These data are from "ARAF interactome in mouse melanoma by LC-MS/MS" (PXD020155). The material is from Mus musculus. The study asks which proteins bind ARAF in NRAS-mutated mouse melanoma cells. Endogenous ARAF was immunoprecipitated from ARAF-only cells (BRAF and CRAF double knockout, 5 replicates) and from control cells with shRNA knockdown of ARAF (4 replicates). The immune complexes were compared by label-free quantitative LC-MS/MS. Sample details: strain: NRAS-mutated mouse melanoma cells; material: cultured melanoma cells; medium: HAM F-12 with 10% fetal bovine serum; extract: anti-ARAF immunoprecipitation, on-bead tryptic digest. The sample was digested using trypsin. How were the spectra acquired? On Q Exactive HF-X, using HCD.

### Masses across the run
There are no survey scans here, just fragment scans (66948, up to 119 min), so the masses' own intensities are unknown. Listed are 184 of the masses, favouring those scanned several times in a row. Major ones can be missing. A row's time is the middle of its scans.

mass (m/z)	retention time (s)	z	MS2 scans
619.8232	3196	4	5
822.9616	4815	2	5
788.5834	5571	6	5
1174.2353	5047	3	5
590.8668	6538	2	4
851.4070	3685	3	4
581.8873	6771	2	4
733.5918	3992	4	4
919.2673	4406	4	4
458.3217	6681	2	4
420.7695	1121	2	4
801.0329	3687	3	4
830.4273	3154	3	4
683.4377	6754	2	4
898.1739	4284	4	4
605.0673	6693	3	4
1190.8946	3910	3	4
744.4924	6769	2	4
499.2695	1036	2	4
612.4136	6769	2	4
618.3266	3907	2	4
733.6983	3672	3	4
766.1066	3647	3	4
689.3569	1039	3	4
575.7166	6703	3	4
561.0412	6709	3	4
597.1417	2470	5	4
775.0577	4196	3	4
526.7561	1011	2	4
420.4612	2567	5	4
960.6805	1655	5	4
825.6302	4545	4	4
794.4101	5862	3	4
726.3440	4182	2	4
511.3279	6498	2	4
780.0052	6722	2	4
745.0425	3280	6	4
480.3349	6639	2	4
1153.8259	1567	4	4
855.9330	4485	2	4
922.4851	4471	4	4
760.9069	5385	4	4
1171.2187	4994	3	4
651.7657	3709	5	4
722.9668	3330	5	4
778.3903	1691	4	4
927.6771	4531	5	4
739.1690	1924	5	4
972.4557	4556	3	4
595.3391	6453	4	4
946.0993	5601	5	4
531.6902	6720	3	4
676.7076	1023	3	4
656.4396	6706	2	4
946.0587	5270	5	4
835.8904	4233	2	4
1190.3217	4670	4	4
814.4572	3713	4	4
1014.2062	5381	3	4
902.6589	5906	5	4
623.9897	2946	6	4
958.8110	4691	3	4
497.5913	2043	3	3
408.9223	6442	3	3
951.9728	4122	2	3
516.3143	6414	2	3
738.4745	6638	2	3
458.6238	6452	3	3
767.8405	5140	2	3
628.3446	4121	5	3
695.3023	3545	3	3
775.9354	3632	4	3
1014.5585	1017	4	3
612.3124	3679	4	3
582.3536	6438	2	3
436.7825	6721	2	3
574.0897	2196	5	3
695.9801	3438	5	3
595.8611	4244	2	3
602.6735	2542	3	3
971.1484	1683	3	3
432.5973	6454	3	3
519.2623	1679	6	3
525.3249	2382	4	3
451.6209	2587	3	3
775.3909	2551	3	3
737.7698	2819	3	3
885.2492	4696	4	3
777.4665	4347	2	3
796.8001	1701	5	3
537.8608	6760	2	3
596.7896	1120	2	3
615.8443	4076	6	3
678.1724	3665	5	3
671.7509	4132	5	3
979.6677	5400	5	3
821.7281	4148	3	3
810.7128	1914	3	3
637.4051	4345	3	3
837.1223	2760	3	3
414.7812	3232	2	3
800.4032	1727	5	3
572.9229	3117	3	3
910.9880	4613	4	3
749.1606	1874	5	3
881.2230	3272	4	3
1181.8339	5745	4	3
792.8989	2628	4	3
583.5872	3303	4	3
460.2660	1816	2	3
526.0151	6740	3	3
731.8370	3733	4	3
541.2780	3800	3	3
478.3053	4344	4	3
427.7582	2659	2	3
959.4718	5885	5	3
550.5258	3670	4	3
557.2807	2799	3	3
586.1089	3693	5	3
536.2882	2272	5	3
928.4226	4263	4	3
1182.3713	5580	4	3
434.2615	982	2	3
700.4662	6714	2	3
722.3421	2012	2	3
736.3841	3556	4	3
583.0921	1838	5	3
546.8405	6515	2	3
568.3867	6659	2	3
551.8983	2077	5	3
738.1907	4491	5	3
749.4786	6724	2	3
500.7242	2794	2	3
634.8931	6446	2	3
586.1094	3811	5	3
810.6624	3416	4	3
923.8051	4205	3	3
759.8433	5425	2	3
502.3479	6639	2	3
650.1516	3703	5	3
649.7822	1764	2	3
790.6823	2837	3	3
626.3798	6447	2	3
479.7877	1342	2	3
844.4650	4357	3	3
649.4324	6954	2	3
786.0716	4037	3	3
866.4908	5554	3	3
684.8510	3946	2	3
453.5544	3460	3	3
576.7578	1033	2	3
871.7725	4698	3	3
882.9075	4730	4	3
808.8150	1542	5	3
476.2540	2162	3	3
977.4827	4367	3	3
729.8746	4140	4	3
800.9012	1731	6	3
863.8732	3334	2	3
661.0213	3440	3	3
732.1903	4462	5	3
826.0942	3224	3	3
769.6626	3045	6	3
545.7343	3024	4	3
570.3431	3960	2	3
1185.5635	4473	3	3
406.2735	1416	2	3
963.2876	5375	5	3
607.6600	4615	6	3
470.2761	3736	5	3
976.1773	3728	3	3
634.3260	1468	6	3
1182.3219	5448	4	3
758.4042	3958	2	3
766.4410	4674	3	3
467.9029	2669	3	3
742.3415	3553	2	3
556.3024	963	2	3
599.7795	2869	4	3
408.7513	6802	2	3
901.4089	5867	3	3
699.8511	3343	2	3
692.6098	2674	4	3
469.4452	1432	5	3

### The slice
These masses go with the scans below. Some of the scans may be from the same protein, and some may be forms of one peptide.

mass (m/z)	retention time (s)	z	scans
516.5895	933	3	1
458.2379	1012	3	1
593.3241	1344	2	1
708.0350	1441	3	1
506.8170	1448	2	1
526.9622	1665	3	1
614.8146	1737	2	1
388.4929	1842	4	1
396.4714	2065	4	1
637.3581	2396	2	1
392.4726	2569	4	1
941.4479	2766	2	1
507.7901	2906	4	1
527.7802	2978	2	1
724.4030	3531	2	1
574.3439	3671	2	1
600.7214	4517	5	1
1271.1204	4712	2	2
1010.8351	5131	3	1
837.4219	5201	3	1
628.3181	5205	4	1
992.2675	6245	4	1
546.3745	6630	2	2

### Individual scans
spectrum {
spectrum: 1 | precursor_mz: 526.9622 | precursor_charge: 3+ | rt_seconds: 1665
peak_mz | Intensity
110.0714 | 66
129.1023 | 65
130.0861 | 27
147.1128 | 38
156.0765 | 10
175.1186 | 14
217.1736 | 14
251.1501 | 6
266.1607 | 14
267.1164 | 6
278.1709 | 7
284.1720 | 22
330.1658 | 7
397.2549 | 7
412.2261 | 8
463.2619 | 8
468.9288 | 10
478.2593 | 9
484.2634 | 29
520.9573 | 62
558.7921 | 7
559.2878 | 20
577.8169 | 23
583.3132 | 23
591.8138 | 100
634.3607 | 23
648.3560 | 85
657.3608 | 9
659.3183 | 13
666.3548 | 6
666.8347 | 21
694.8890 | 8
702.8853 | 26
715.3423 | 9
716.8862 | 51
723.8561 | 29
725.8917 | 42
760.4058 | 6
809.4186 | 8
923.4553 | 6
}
Candidate peptides:
1. REIRQLEQELHK, strong
Fragment annotation:
mz,ion
147.1128,y1
284.1720,y2
397.2549,y3
278.1709,b4++
463.2619,b7++
591.8138,b9++
648.3560,b10++
716.8862,b11++
129.1023,y1-H2O
130.0861,y1-NH3
266.1607,y2-H2O
702.8853,y11-H2O++
520.9573,precursor-H2O+++
251.1501,internal LH
110.0714,imm. H

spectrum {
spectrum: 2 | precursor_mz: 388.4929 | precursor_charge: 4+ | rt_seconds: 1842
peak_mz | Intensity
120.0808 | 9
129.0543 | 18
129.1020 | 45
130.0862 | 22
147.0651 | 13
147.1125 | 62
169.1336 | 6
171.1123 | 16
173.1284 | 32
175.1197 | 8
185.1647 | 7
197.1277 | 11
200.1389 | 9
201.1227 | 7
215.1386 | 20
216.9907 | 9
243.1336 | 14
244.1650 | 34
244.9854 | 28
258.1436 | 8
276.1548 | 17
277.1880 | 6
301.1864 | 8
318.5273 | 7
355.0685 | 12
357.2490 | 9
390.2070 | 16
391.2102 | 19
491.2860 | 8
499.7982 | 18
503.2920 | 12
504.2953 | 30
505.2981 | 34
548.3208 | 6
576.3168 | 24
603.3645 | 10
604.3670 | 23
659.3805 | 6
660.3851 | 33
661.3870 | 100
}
Candidate peptides:
1. TIRLPRWLGITPK, very weak
Fragment annotation:
mz,ion
147.1125,y1
244.1650,y2
215.1386,b2
129.1020,y1-H2O
130.0862,y1-NH3
197.1277,b2-H2O

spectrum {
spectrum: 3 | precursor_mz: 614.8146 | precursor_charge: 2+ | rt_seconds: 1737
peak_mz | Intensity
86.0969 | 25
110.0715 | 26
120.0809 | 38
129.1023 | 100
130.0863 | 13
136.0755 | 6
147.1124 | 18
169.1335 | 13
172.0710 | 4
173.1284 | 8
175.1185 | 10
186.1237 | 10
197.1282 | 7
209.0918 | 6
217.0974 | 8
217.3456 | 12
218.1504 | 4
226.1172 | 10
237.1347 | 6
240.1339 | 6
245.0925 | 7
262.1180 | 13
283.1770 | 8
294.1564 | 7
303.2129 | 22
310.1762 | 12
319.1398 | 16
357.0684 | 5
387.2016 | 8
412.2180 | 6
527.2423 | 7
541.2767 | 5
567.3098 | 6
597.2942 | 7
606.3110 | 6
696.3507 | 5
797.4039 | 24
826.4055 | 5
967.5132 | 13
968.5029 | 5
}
Candidate peptides:
1. FNGITEKEYK, very strong
Fragment annotation:
mz,ion
147.1124,y1
310.1762,y2
567.3098,y4
696.3507,y5
797.4039,y6
967.5132,y8
541.2767,y9++
262.1180,b2
319.1398,b3
129.1023,y1-H2O
130.0863,y1-NH3
245.0925,b2-NH3
387.2016,b7-NH3++
172.0710,internal NG
86.0969,imm. L/I
120.0809,imm. F
136.0755,imm. Y

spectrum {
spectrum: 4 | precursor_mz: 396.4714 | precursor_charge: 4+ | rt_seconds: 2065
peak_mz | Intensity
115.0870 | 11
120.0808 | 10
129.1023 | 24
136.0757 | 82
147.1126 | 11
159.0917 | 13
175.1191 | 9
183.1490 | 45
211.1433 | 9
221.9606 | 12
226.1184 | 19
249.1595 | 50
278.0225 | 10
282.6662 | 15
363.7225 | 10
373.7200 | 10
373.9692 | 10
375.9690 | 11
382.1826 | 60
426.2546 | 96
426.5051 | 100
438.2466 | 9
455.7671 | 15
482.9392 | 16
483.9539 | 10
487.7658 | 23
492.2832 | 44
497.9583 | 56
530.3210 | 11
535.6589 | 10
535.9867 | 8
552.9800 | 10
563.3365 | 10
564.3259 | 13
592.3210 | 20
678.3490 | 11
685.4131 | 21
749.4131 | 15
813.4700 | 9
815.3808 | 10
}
Candidate peptides:
1. QNRPIPQWIRM[+15.9949]K, strong
Fragment annotation:
mz,ion
147.1126,y1
563.3365,y4
749.4131,y5
487.7658,y7++
129.1023,y1-H2O
685.4131,y5-CH4SO
813.4700,y6-CH4SO
455.7671,y7-CH4SO++
382.1826,b3-NH3
592.3210,b5-NH3
159.0917,imm. W

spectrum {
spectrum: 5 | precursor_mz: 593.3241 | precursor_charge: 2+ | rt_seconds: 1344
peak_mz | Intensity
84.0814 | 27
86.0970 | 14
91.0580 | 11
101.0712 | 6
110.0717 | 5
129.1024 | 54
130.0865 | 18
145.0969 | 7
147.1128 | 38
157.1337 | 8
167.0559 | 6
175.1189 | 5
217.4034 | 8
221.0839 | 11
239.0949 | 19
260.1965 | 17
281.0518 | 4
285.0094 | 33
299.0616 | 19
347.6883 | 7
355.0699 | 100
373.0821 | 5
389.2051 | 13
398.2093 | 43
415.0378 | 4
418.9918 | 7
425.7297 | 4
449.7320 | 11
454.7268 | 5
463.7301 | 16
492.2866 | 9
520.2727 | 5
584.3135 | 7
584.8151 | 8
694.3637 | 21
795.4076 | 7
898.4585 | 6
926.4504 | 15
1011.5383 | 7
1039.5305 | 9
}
Candidate peptides:
1. ALTRHDTMLK, strong
Fragment annotation:
mz,ion
147.1128,y1
260.1965,y2
492.2866,y4
694.3637,b6
347.6883,b6++
795.4076,b7
398.2093,b7++
926.4504,b8
463.7301,b8++
1039.5305,b9
520.2727,b9++
129.1024,y1-H2O
130.0865,y1-NH3
389.2051,b7-H2O++
454.7268,b8-H2O++
157.1337,a2
898.4585,a8
1011.5383,a9
584.3135,precursor-H2O++
584.8151,precursor-NH3++
84.0814,imm. K-NH3
86.0970,imm. L/I
110.0717,imm. H

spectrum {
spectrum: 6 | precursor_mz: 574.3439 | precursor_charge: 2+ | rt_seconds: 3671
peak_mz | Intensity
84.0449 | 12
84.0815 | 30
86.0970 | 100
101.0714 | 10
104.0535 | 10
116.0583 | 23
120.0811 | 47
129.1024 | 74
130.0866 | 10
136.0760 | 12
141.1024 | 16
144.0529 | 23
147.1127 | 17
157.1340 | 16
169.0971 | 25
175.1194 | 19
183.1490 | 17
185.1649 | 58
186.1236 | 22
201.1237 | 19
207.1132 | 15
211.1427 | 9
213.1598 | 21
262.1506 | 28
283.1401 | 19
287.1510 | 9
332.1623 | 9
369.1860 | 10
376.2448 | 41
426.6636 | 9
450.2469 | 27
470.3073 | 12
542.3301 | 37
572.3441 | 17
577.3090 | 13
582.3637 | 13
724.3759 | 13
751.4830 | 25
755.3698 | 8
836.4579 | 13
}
Candidate peptides:
1. EVPAPALPVVR, strong
Fragment annotation:
mz,ion
175.1194,y1
470.3073,y4
751.4830,y7
376.2448,y7++
201.1237,a2
84.0449,imm. E-H2O
86.0970,imm. L/I

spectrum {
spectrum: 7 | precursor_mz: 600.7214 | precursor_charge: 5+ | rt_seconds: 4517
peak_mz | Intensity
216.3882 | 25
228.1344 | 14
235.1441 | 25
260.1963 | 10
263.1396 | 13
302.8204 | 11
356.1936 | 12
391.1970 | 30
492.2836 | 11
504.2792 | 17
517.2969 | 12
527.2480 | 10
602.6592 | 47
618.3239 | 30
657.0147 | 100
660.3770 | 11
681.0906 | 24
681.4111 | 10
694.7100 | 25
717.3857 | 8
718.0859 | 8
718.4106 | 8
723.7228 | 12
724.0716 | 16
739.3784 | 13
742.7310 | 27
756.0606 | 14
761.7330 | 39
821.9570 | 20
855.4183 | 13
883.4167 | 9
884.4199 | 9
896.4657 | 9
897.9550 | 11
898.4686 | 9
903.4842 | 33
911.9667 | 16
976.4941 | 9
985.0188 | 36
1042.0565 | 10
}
Candidate peptides:
1. YVQLNVGGSLYYTTVRALTRHDTMLK, very strong
Fragment annotation:
mz,ion
260.1963,y2
492.2836,y4
821.9570,y14++
903.4842,y15++
602.6592,y15+++
985.0188,y16++
657.0147,y16+++
694.7100,y17+++
723.7228,y18+++
742.7310,y19+++
761.7330,y20+++
263.1396,b2
391.1970,b3
504.2792,b4
618.3239,b5
717.3857,b6
976.4941,y16-NH3++
1042.0565,b19-NH3++
235.1441,a2
228.1344,internal VQ
356.1936,internal QLN
527.2480,internal SLYY

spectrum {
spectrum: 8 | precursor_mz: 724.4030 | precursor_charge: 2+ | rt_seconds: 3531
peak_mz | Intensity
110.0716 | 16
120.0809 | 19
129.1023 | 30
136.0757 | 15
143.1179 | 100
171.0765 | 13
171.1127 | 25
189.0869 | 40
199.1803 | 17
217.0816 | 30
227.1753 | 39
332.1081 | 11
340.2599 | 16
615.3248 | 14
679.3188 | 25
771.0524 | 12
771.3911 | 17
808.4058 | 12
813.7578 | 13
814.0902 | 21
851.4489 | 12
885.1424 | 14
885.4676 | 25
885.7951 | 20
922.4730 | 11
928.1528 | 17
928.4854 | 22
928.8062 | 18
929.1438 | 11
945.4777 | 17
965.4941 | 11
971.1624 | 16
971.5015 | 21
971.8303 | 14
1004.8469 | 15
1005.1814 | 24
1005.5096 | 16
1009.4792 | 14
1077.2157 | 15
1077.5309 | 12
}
Candidate peptides:
1. ILIVTQTPPYM[+15.9949]R, strong
Fragment annotation:
mz,ion
679.3188,y5
1009.4792,y8
227.1753,b2
340.2599,b3
615.3248,y5-CH4SO
945.4777,y8-CH4SO
199.1803,a2
136.0757,imm. Y

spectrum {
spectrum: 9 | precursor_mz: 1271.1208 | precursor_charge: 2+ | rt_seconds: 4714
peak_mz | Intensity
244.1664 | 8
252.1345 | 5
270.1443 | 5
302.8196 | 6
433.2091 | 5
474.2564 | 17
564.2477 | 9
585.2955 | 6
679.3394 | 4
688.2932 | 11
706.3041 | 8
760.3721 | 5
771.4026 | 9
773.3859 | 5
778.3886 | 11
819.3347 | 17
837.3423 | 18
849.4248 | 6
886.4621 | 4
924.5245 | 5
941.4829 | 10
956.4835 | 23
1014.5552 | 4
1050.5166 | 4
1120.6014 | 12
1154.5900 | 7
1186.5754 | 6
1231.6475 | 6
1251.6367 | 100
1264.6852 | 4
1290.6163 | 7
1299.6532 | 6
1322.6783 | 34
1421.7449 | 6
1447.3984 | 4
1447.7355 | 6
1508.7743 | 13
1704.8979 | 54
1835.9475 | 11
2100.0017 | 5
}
Candidate peptides:
1. GSEPATYMPVSVAPPTPAWQPETK, strong
Fragment annotation:
mz,ion
474.2564,y4
956.4835,y8
1154.5900,y10
1251.6367,y11
1322.6783,y12
1421.7449,y13
1508.7743,y14
1704.8979,y16
1835.9475,y17
706.3041,b7
837.3423,b8
1290.6163,b13
688.2932,b7-H2O
819.3347,b8-H2O
252.1345,internal PAT-H2O
270.1443,internal PAT
433.2091,internal PATY
564.2477,internal PATYM

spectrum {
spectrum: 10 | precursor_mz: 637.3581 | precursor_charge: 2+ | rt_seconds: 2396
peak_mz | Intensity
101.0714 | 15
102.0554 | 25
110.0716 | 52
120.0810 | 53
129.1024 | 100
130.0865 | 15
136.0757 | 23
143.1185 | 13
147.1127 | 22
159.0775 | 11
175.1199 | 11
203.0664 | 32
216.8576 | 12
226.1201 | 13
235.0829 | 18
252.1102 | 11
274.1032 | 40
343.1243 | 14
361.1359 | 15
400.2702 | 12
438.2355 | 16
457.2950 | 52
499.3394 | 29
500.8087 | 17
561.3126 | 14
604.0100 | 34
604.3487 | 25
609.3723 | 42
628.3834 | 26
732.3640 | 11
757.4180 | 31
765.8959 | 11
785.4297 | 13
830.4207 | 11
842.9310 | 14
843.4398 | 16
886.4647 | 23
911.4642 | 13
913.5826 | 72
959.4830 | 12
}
Candidate peptides:
1. SDASPSSIRILK, strong
Fragment annotation:
mz,ion
147.1127,y1
913.5826,y8
457.2950,y8++
500.8087,y9++
203.0664,b2
274.1032,b3
361.1359,b4
129.1024,y1-H2O
130.0865,y1-NH3
343.1243,b4-H2O

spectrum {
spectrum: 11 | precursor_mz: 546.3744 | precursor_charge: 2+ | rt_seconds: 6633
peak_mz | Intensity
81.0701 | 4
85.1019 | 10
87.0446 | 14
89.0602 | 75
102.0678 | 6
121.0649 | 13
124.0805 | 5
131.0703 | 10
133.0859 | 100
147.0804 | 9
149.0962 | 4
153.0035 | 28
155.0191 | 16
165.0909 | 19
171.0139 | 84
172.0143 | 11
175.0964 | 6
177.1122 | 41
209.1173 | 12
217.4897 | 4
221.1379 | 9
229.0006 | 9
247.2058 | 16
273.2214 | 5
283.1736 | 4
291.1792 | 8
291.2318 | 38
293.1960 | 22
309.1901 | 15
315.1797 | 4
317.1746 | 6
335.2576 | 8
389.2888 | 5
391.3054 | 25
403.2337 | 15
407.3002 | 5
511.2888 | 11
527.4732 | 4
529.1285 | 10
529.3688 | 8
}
Candidate peptides: no confident match

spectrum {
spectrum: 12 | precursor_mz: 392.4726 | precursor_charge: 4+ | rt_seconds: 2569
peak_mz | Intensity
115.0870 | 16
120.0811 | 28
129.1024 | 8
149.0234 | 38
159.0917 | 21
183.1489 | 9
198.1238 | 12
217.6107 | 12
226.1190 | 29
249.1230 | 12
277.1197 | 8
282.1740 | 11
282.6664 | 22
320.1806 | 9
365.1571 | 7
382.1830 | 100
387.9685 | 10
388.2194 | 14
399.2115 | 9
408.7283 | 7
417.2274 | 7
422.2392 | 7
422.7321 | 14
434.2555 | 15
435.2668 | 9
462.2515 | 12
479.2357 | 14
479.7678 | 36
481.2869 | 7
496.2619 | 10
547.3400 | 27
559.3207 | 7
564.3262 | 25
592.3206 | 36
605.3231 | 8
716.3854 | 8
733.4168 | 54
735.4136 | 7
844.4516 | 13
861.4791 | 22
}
Relative to scan 4, the neutral mass is about 16.00 Da lighter. Shifted by that mass, divided by the ion's charge: that scan's y4 to 547.3400, y5 to 733.4168, y7++ to 479.7678.
Candidate peptides:
1. QNRPIPQWIRMK, very strong
Fragment annotation:
mz,ion
434.2555,y3
547.3400,y4
733.4168,y5
861.4791,y6
479.7678,y7++
320.1806,y7+++
399.2115,b3
496.2619,b4
129.1024,y1-H2O
417.2274,y3-NH3
716.3854,y5-NH3
844.4516,y6-NH3
422.7321,y6-NH3++
382.1830,b3-NH3
479.2357,b4-NH3
592.3206,b5-NH3
408.7283,b7-H2O++
387.9685,precursor-H2O++++
388.2194,precursor-NH3++++
198.1238,internal PQ-CO
226.1190,internal PQ
481.2869,internal NRPI
159.0917,imm. W

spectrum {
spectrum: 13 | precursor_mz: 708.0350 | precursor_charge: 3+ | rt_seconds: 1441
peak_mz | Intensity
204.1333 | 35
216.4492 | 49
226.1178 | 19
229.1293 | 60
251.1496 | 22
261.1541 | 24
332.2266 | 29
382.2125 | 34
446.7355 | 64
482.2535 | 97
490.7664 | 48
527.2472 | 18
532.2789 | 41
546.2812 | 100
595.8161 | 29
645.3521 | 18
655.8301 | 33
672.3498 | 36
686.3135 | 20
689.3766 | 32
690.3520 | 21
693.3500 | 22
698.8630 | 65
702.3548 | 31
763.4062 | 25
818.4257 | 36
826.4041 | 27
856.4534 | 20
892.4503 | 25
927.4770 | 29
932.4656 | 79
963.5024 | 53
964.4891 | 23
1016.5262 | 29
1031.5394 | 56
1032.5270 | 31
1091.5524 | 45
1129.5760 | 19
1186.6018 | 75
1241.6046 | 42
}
Candidate peptides:
1. LHREVQEAQVNEEEVKGK, very strong
Fragment annotation:
mz,ion
204.1333,y2
332.2266,y3
689.3766,y6
818.4257,y7
932.4656,y8
1031.5394,y9
251.1496,b2
763.4062,b6
382.2125,b6++
892.4503,b7
446.7355,b7++
963.5024,b8
482.2535,b8++
1091.5524,b9
546.2812,b9++
595.8161,b10++
672.3498,y6-NH3
927.4770,y16-H2O++
702.3548,precursor-NH3+++

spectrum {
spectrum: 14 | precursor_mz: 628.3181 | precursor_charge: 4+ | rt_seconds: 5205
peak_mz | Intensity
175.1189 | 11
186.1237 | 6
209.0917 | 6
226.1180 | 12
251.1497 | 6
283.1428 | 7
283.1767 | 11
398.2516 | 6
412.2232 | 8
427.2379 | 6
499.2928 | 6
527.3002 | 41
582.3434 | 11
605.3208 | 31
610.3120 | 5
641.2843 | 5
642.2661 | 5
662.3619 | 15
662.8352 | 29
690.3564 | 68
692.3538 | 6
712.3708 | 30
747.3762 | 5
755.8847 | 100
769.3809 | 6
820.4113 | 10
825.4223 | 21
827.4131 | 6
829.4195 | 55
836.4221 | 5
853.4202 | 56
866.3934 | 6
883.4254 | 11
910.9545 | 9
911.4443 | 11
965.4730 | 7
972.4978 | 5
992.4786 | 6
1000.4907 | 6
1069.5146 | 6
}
Candidate peptides:
1. RQIEYYFSVDNLERDFFLR, very strong
Fragment annotation:
mz,ion
175.1189,y1
582.3434,y4
427.2379,y6++
605.3208,y9++
662.8352,y10++
712.3708,y11++
755.8847,y12++
829.4195,y13++
910.9545,y14++
992.4786,y15++
398.2516,b3
690.3564,b5
853.4202,b6
1000.4907,b7
747.3762,y12-NH3++
820.4113,y13-H2O++
1069.5146,b8-H2O
662.3619,a5
825.4223,a6
972.4978,a7

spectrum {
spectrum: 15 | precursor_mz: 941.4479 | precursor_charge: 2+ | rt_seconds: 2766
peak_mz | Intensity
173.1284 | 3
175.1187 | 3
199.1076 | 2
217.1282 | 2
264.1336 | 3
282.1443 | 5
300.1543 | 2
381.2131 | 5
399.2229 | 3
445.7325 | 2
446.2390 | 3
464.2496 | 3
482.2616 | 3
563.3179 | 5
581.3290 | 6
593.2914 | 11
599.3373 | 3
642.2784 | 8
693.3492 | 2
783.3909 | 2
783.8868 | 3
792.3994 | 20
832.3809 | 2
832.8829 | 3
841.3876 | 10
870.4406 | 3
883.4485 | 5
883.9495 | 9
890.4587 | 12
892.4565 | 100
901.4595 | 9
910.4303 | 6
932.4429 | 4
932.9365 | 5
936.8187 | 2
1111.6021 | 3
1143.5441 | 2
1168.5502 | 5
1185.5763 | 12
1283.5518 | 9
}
Candidate peptides:
1. SLPTTVPES[+79.9663]PNYRNAR, strong
Fragment annotation:
mz,ion
175.1187,y1
890.4587,y7
1283.5518,y10
642.2784,y10++
841.3876,y14++
399.2229,b4
599.3373,b6
1185.5763,y10-H3PO4
593.2914,y10-H3PO4++
693.3492,y12-H3PO4++
792.3994,y14-H3PO4++
832.3809,y14-H2O++
381.2131,b4-H2O
482.2616,b5-H2O
581.3290,b6-H2O
173.1284,a2
892.4565,precursor-H3PO4++
932.4429,precursor-H2O++
932.9365,precursor-NH3++
199.1076,internal PT
282.1443,internal PTT-H2O
300.1543,internal PTT
832.8829,y14-H2O++ isotope

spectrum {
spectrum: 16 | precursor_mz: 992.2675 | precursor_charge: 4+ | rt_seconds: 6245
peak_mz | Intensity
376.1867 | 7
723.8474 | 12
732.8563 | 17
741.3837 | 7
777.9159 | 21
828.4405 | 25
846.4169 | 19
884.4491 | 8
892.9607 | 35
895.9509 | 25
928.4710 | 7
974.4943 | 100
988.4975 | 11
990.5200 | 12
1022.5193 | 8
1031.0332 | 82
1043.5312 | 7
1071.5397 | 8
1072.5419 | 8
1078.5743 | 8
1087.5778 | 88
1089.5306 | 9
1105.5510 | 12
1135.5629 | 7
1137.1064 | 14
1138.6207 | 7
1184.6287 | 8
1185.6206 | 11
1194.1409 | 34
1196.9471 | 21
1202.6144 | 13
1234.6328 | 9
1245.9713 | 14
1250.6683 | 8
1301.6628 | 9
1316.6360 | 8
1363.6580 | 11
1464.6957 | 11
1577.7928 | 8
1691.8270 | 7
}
Candidate peptides:
1. VEFPEARIYEETLNVLLYETPRVPDNSLLEATSR isolated at M+2, very strong
Fragment annotation:
mz,ion
990.5200,y9
1202.6144,y11
1301.6628,y12
777.9159,y14++
828.4405,y15++
892.9607,y16++
974.4943,y17++
1031.0332,y18++
1087.5778,y19++
1137.1064,y20++
1194.1409,y21++
1250.6683,y22++
1196.9471,y31+++
1245.9713,y32+++
376.1867,b3
1105.5510,b9
1234.6328,b10
1363.6580,b11
1464.6957,b12
732.8563,b12++
1577.7928,b13
1691.8270,b14
846.4169,b14++
895.9509,b15++
884.4491,y16-NH3++
1022.5193,y18-NH3++
1078.5743,y19-H2O++
1185.6206,y21-NH3++
723.8474,b12-H2O++

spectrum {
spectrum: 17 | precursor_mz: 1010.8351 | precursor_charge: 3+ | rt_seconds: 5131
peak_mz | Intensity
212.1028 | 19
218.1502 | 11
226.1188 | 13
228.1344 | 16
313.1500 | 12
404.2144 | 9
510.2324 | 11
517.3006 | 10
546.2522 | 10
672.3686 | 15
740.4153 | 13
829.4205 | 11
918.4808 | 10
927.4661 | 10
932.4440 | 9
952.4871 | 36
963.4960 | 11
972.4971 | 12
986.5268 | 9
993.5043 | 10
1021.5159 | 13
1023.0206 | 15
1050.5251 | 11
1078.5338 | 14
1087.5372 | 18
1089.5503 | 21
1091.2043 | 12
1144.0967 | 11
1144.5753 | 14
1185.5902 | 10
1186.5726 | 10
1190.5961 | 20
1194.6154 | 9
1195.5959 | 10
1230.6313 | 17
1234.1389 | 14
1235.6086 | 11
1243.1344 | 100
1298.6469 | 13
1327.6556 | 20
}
Candidate peptides:
1. VGSSSQPTLETFQDLLHTHPDAFYLAR, strong
Fragment annotation:
mz,ion
740.4153,y6
952.4871,y8
1089.5503,y9
1190.5961,y10
1327.6556,y11
972.4971,y16++
1023.0206,y17++
1144.0967,y19++
1194.6154,y20++
1243.1344,y21++
546.2522,b6
1087.5372,b11
963.4960,y16-H2O++
1078.5338,y18-H2O++
1185.5902,y20-H2O++
1234.1389,y21-H2O++
1298.6469,y22-NH3++
226.1188,b3-H2O
313.1500,b4-H2O

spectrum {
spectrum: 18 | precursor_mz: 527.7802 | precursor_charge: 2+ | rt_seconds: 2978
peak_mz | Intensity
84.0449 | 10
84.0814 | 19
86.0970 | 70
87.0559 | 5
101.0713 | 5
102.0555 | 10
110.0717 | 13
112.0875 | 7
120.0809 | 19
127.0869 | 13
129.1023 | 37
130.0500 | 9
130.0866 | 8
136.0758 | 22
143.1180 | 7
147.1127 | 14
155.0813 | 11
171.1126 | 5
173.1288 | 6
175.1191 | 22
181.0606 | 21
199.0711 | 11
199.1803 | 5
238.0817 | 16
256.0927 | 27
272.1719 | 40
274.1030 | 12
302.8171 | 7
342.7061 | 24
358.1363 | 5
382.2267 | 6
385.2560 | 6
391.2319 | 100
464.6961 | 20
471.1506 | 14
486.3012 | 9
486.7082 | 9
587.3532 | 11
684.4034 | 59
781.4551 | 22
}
Candidate peptides:
1. GPSETPTLPR, strong
2. GPSEPTTLPR, very weak
The order of two neighbouring residues is in doubt.
Fragment annotation, taking the likeliest candidate:
mz,ion
175.1191,y1
272.1719,y2
385.2560,y3
486.3012,y4
684.4034,y6
342.7061,y6++
155.0813,b2
127.0869,a2
84.0449,imm. E-H2O
86.0970,imm. L/I
102.0555,imm. E
112.0875,imm. R-NH3

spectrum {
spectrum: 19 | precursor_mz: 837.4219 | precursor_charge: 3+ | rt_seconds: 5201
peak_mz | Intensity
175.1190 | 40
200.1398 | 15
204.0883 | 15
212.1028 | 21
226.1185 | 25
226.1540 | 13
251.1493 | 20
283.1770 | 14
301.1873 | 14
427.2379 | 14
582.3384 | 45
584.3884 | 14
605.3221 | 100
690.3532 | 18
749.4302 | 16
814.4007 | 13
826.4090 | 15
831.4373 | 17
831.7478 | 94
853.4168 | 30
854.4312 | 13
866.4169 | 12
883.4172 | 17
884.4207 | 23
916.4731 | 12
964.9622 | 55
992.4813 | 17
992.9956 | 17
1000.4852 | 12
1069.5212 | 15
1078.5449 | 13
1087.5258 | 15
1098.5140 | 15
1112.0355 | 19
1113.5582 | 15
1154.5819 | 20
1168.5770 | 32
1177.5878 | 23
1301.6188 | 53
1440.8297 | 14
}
Same neutral mass as scan 14, in a different charge state and at about the same time. The peaks in common include that scan's b5, b6, b7, y1, y4, y6++, y9++ and y15++.
Candidate peptides:
1. RQIEYYFSVDNLERDFFLR, very strong
Fragment annotation:
mz,ion
175.1190,y1
582.3384,y4
427.2379,y6++
605.3221,y9++
992.4813,y15++
1113.5582,y17++
1177.5878,y18++
690.3532,b5
853.4168,b6
1000.4852,b7
1087.5258,b8
1301.6188,b10
964.9622,b15++
1112.0355,b17++
1168.5770,b18++
1069.5212,b8-H2O
831.7478,precursor-NH3+++

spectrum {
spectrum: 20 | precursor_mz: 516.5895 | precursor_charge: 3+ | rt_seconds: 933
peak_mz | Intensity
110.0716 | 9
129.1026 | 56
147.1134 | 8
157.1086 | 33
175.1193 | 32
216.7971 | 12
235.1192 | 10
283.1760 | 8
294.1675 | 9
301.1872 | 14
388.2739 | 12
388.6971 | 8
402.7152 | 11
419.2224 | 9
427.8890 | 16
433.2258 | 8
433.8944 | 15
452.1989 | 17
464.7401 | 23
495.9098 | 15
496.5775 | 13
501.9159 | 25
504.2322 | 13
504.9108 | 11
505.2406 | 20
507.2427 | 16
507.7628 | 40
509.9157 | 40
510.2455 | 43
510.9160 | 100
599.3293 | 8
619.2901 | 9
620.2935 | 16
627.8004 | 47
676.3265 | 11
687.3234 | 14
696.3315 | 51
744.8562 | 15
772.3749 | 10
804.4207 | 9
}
Candidate peptides:
1. RHPGGDRTGNHTSR, strong
Fragment annotation:
mz,ion
175.1193,y1
772.3749,y7
464.7401,y8++
627.8004,y12++
696.3315,y13++
294.1675,b2
620.2935,b6
388.6971,b7++
687.3234,b13++
157.1086,y1-H2O
619.2901,y12-NH3++
510.9160,precursor-NH3+++
110.0716,imm. H

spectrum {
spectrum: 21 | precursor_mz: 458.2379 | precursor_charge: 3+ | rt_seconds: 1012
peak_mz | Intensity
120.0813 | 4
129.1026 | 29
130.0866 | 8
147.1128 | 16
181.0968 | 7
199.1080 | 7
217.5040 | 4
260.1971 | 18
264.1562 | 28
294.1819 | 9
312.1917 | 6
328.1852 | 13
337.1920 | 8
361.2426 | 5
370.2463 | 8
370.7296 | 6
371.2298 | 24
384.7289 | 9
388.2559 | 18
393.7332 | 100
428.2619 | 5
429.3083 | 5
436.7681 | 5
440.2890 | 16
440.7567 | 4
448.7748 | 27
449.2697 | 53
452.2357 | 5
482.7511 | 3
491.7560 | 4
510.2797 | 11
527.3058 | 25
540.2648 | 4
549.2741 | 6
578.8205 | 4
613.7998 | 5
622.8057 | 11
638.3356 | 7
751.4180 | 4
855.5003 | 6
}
Candidate peptides:
1. KFDGTEGPRTHK, strong
Fragment annotation:
mz,ion
147.1128,y1
491.7560,y9++
622.8057,y11++
613.7998,b11++
129.1026,y1-H2O
130.0866,y1-NH3
482.7511,y9-H2O++
540.2648,y10-H2O++
452.2357,precursor-H2O+++
120.0813,imm. F

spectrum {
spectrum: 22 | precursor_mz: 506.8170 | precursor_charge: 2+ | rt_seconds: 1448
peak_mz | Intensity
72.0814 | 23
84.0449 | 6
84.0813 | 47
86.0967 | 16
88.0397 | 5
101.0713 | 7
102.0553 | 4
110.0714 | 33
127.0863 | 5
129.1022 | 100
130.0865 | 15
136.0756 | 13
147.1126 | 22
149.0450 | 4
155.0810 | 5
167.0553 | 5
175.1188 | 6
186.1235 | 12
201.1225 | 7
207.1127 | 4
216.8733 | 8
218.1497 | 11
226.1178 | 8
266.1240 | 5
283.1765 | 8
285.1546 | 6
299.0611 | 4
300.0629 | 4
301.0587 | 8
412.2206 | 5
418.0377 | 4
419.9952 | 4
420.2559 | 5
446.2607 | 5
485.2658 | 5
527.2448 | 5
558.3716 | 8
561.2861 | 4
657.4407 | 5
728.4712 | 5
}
Candidate peptides:
1. VGQAVALRAK, very strong
Fragment annotation:
mz,ion
147.1126,y1
218.1497,y2
558.3716,y5
657.4407,y6
728.4712,y7
285.1546,b3
130.0865,y1-NH3
201.1225,y2-NH3
420.2559,y8-NH3++
129.1022,a2
72.0814,imm. V
84.0449,imm. Q-NH3
84.0813,imm. K-NH3
86.0967,imm. L/I
101.0713,imm. Q

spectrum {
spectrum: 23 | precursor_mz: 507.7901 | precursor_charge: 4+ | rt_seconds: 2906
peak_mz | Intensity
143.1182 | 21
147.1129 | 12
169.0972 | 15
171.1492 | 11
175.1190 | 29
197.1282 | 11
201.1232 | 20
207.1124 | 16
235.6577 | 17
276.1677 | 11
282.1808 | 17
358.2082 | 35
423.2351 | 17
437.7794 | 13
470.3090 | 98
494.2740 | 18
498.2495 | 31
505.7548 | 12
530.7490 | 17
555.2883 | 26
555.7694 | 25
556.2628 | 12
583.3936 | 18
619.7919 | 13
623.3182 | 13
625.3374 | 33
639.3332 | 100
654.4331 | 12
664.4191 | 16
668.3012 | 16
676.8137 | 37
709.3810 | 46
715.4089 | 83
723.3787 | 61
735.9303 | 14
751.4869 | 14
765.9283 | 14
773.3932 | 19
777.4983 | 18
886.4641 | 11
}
Compared with scan 6, this peptide measures about 880.46 Da heavier. The peaks in common include scan 6's y1, y4 and y7.
Candidate peptides:
1. REAEPAAREVPAPALPVVR, strong
Fragment annotation:
mz,ion
175.1190,y1
470.3090,y4
235.6577,y4++
583.3936,y5
654.4331,y6
751.4869,y7
505.7548,b9++
555.2883,b10++
639.3332,b12++
723.3787,b14++
282.1808,internal PAL

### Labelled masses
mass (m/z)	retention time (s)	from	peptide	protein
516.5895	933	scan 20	RHPGGDRTGNHTSR	Larp1
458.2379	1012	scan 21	KFDGTEGPRTHK	Larp1
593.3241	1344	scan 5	ALTRHDTMLK	Tnfaip1
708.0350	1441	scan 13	LHREVQEAQVNEEEVKGK	Rassf8
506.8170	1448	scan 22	VGQAVALRAK	Ctbp1
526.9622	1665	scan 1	REIRQLEQELHK	Mcrs1
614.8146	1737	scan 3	FNGITEKEYK	Usp39
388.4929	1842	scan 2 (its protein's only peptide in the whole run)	TIRLPRWLGITPK (only a guess)	Fam3d, if the peptide is right (rests on one peptide)
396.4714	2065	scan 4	QNRPIPQWIRM[+15.9949]K	Rpl39
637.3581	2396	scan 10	SDASPSSIRILK	Mcm5
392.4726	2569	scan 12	QNRPIPQWIRMK	Rpl39
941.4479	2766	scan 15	SLPTTVPES[+79.9663]PNYRNAR	Larp1
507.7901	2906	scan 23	REAEPAAREVPAPALPVVR	Usp39
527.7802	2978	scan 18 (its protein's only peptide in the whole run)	GPSETPTLPR	Cracd (rests on one peptide)
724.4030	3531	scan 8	ILIVTQTPPYM[+15.9949]R	Larp1
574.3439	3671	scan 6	EVPAPALPVVR	Usp39
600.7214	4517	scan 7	YVQLNVGGSLYYTTVRALTRHDTMLK	Tnfaip1
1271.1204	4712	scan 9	GSEPATYMPVSVAPPTPAWQPETK	Larp1
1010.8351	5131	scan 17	VGSSSQPTLETFQDLLHTHPDAFYLAR	Mcrs1
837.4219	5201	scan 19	RQIEYYFSVDNLERDFFLR	Larp1
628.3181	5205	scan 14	RQIEYYFSVDNLERDFFLR	Larp1
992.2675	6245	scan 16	VEFPEARIYEETLNVLLYETPRVPDNSLLEATSR isolated at M+2	Tnfaip1
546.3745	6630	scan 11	no label	-

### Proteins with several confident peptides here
- Scans 1 and 17: 2 peptides of Microspherule protein 1 (Mcrs1, Q99L90). These scans cover residues 220-246 and 314-325 of its 462 residues.
- Scans 3, 6 and 23: 3 peptides of Ubiquitin carboxyl-terminal hydrolase 39 (Usp39, Q3TIX9). These scans cover residues 52-70 and 421-430 of its 564 residues.
- Scans 5, 7 and 16: 3 peptides of BTB/POZ domain-containing adapter for CUL3-mediated RhoA degradation protein 2 (Tnfaip1, O70479). These scans cover residues 29-54 and 239-272 of its 316 residues.
- Scans 8, 9, 14, 15, 19, 20 and 21: 6 peptides of La-related protein 1 (Larp1, Q6ZQ58). These scans cover residues 263-286, 342-353, 384-402, 620-645 and 743-758 of its 1072 residues.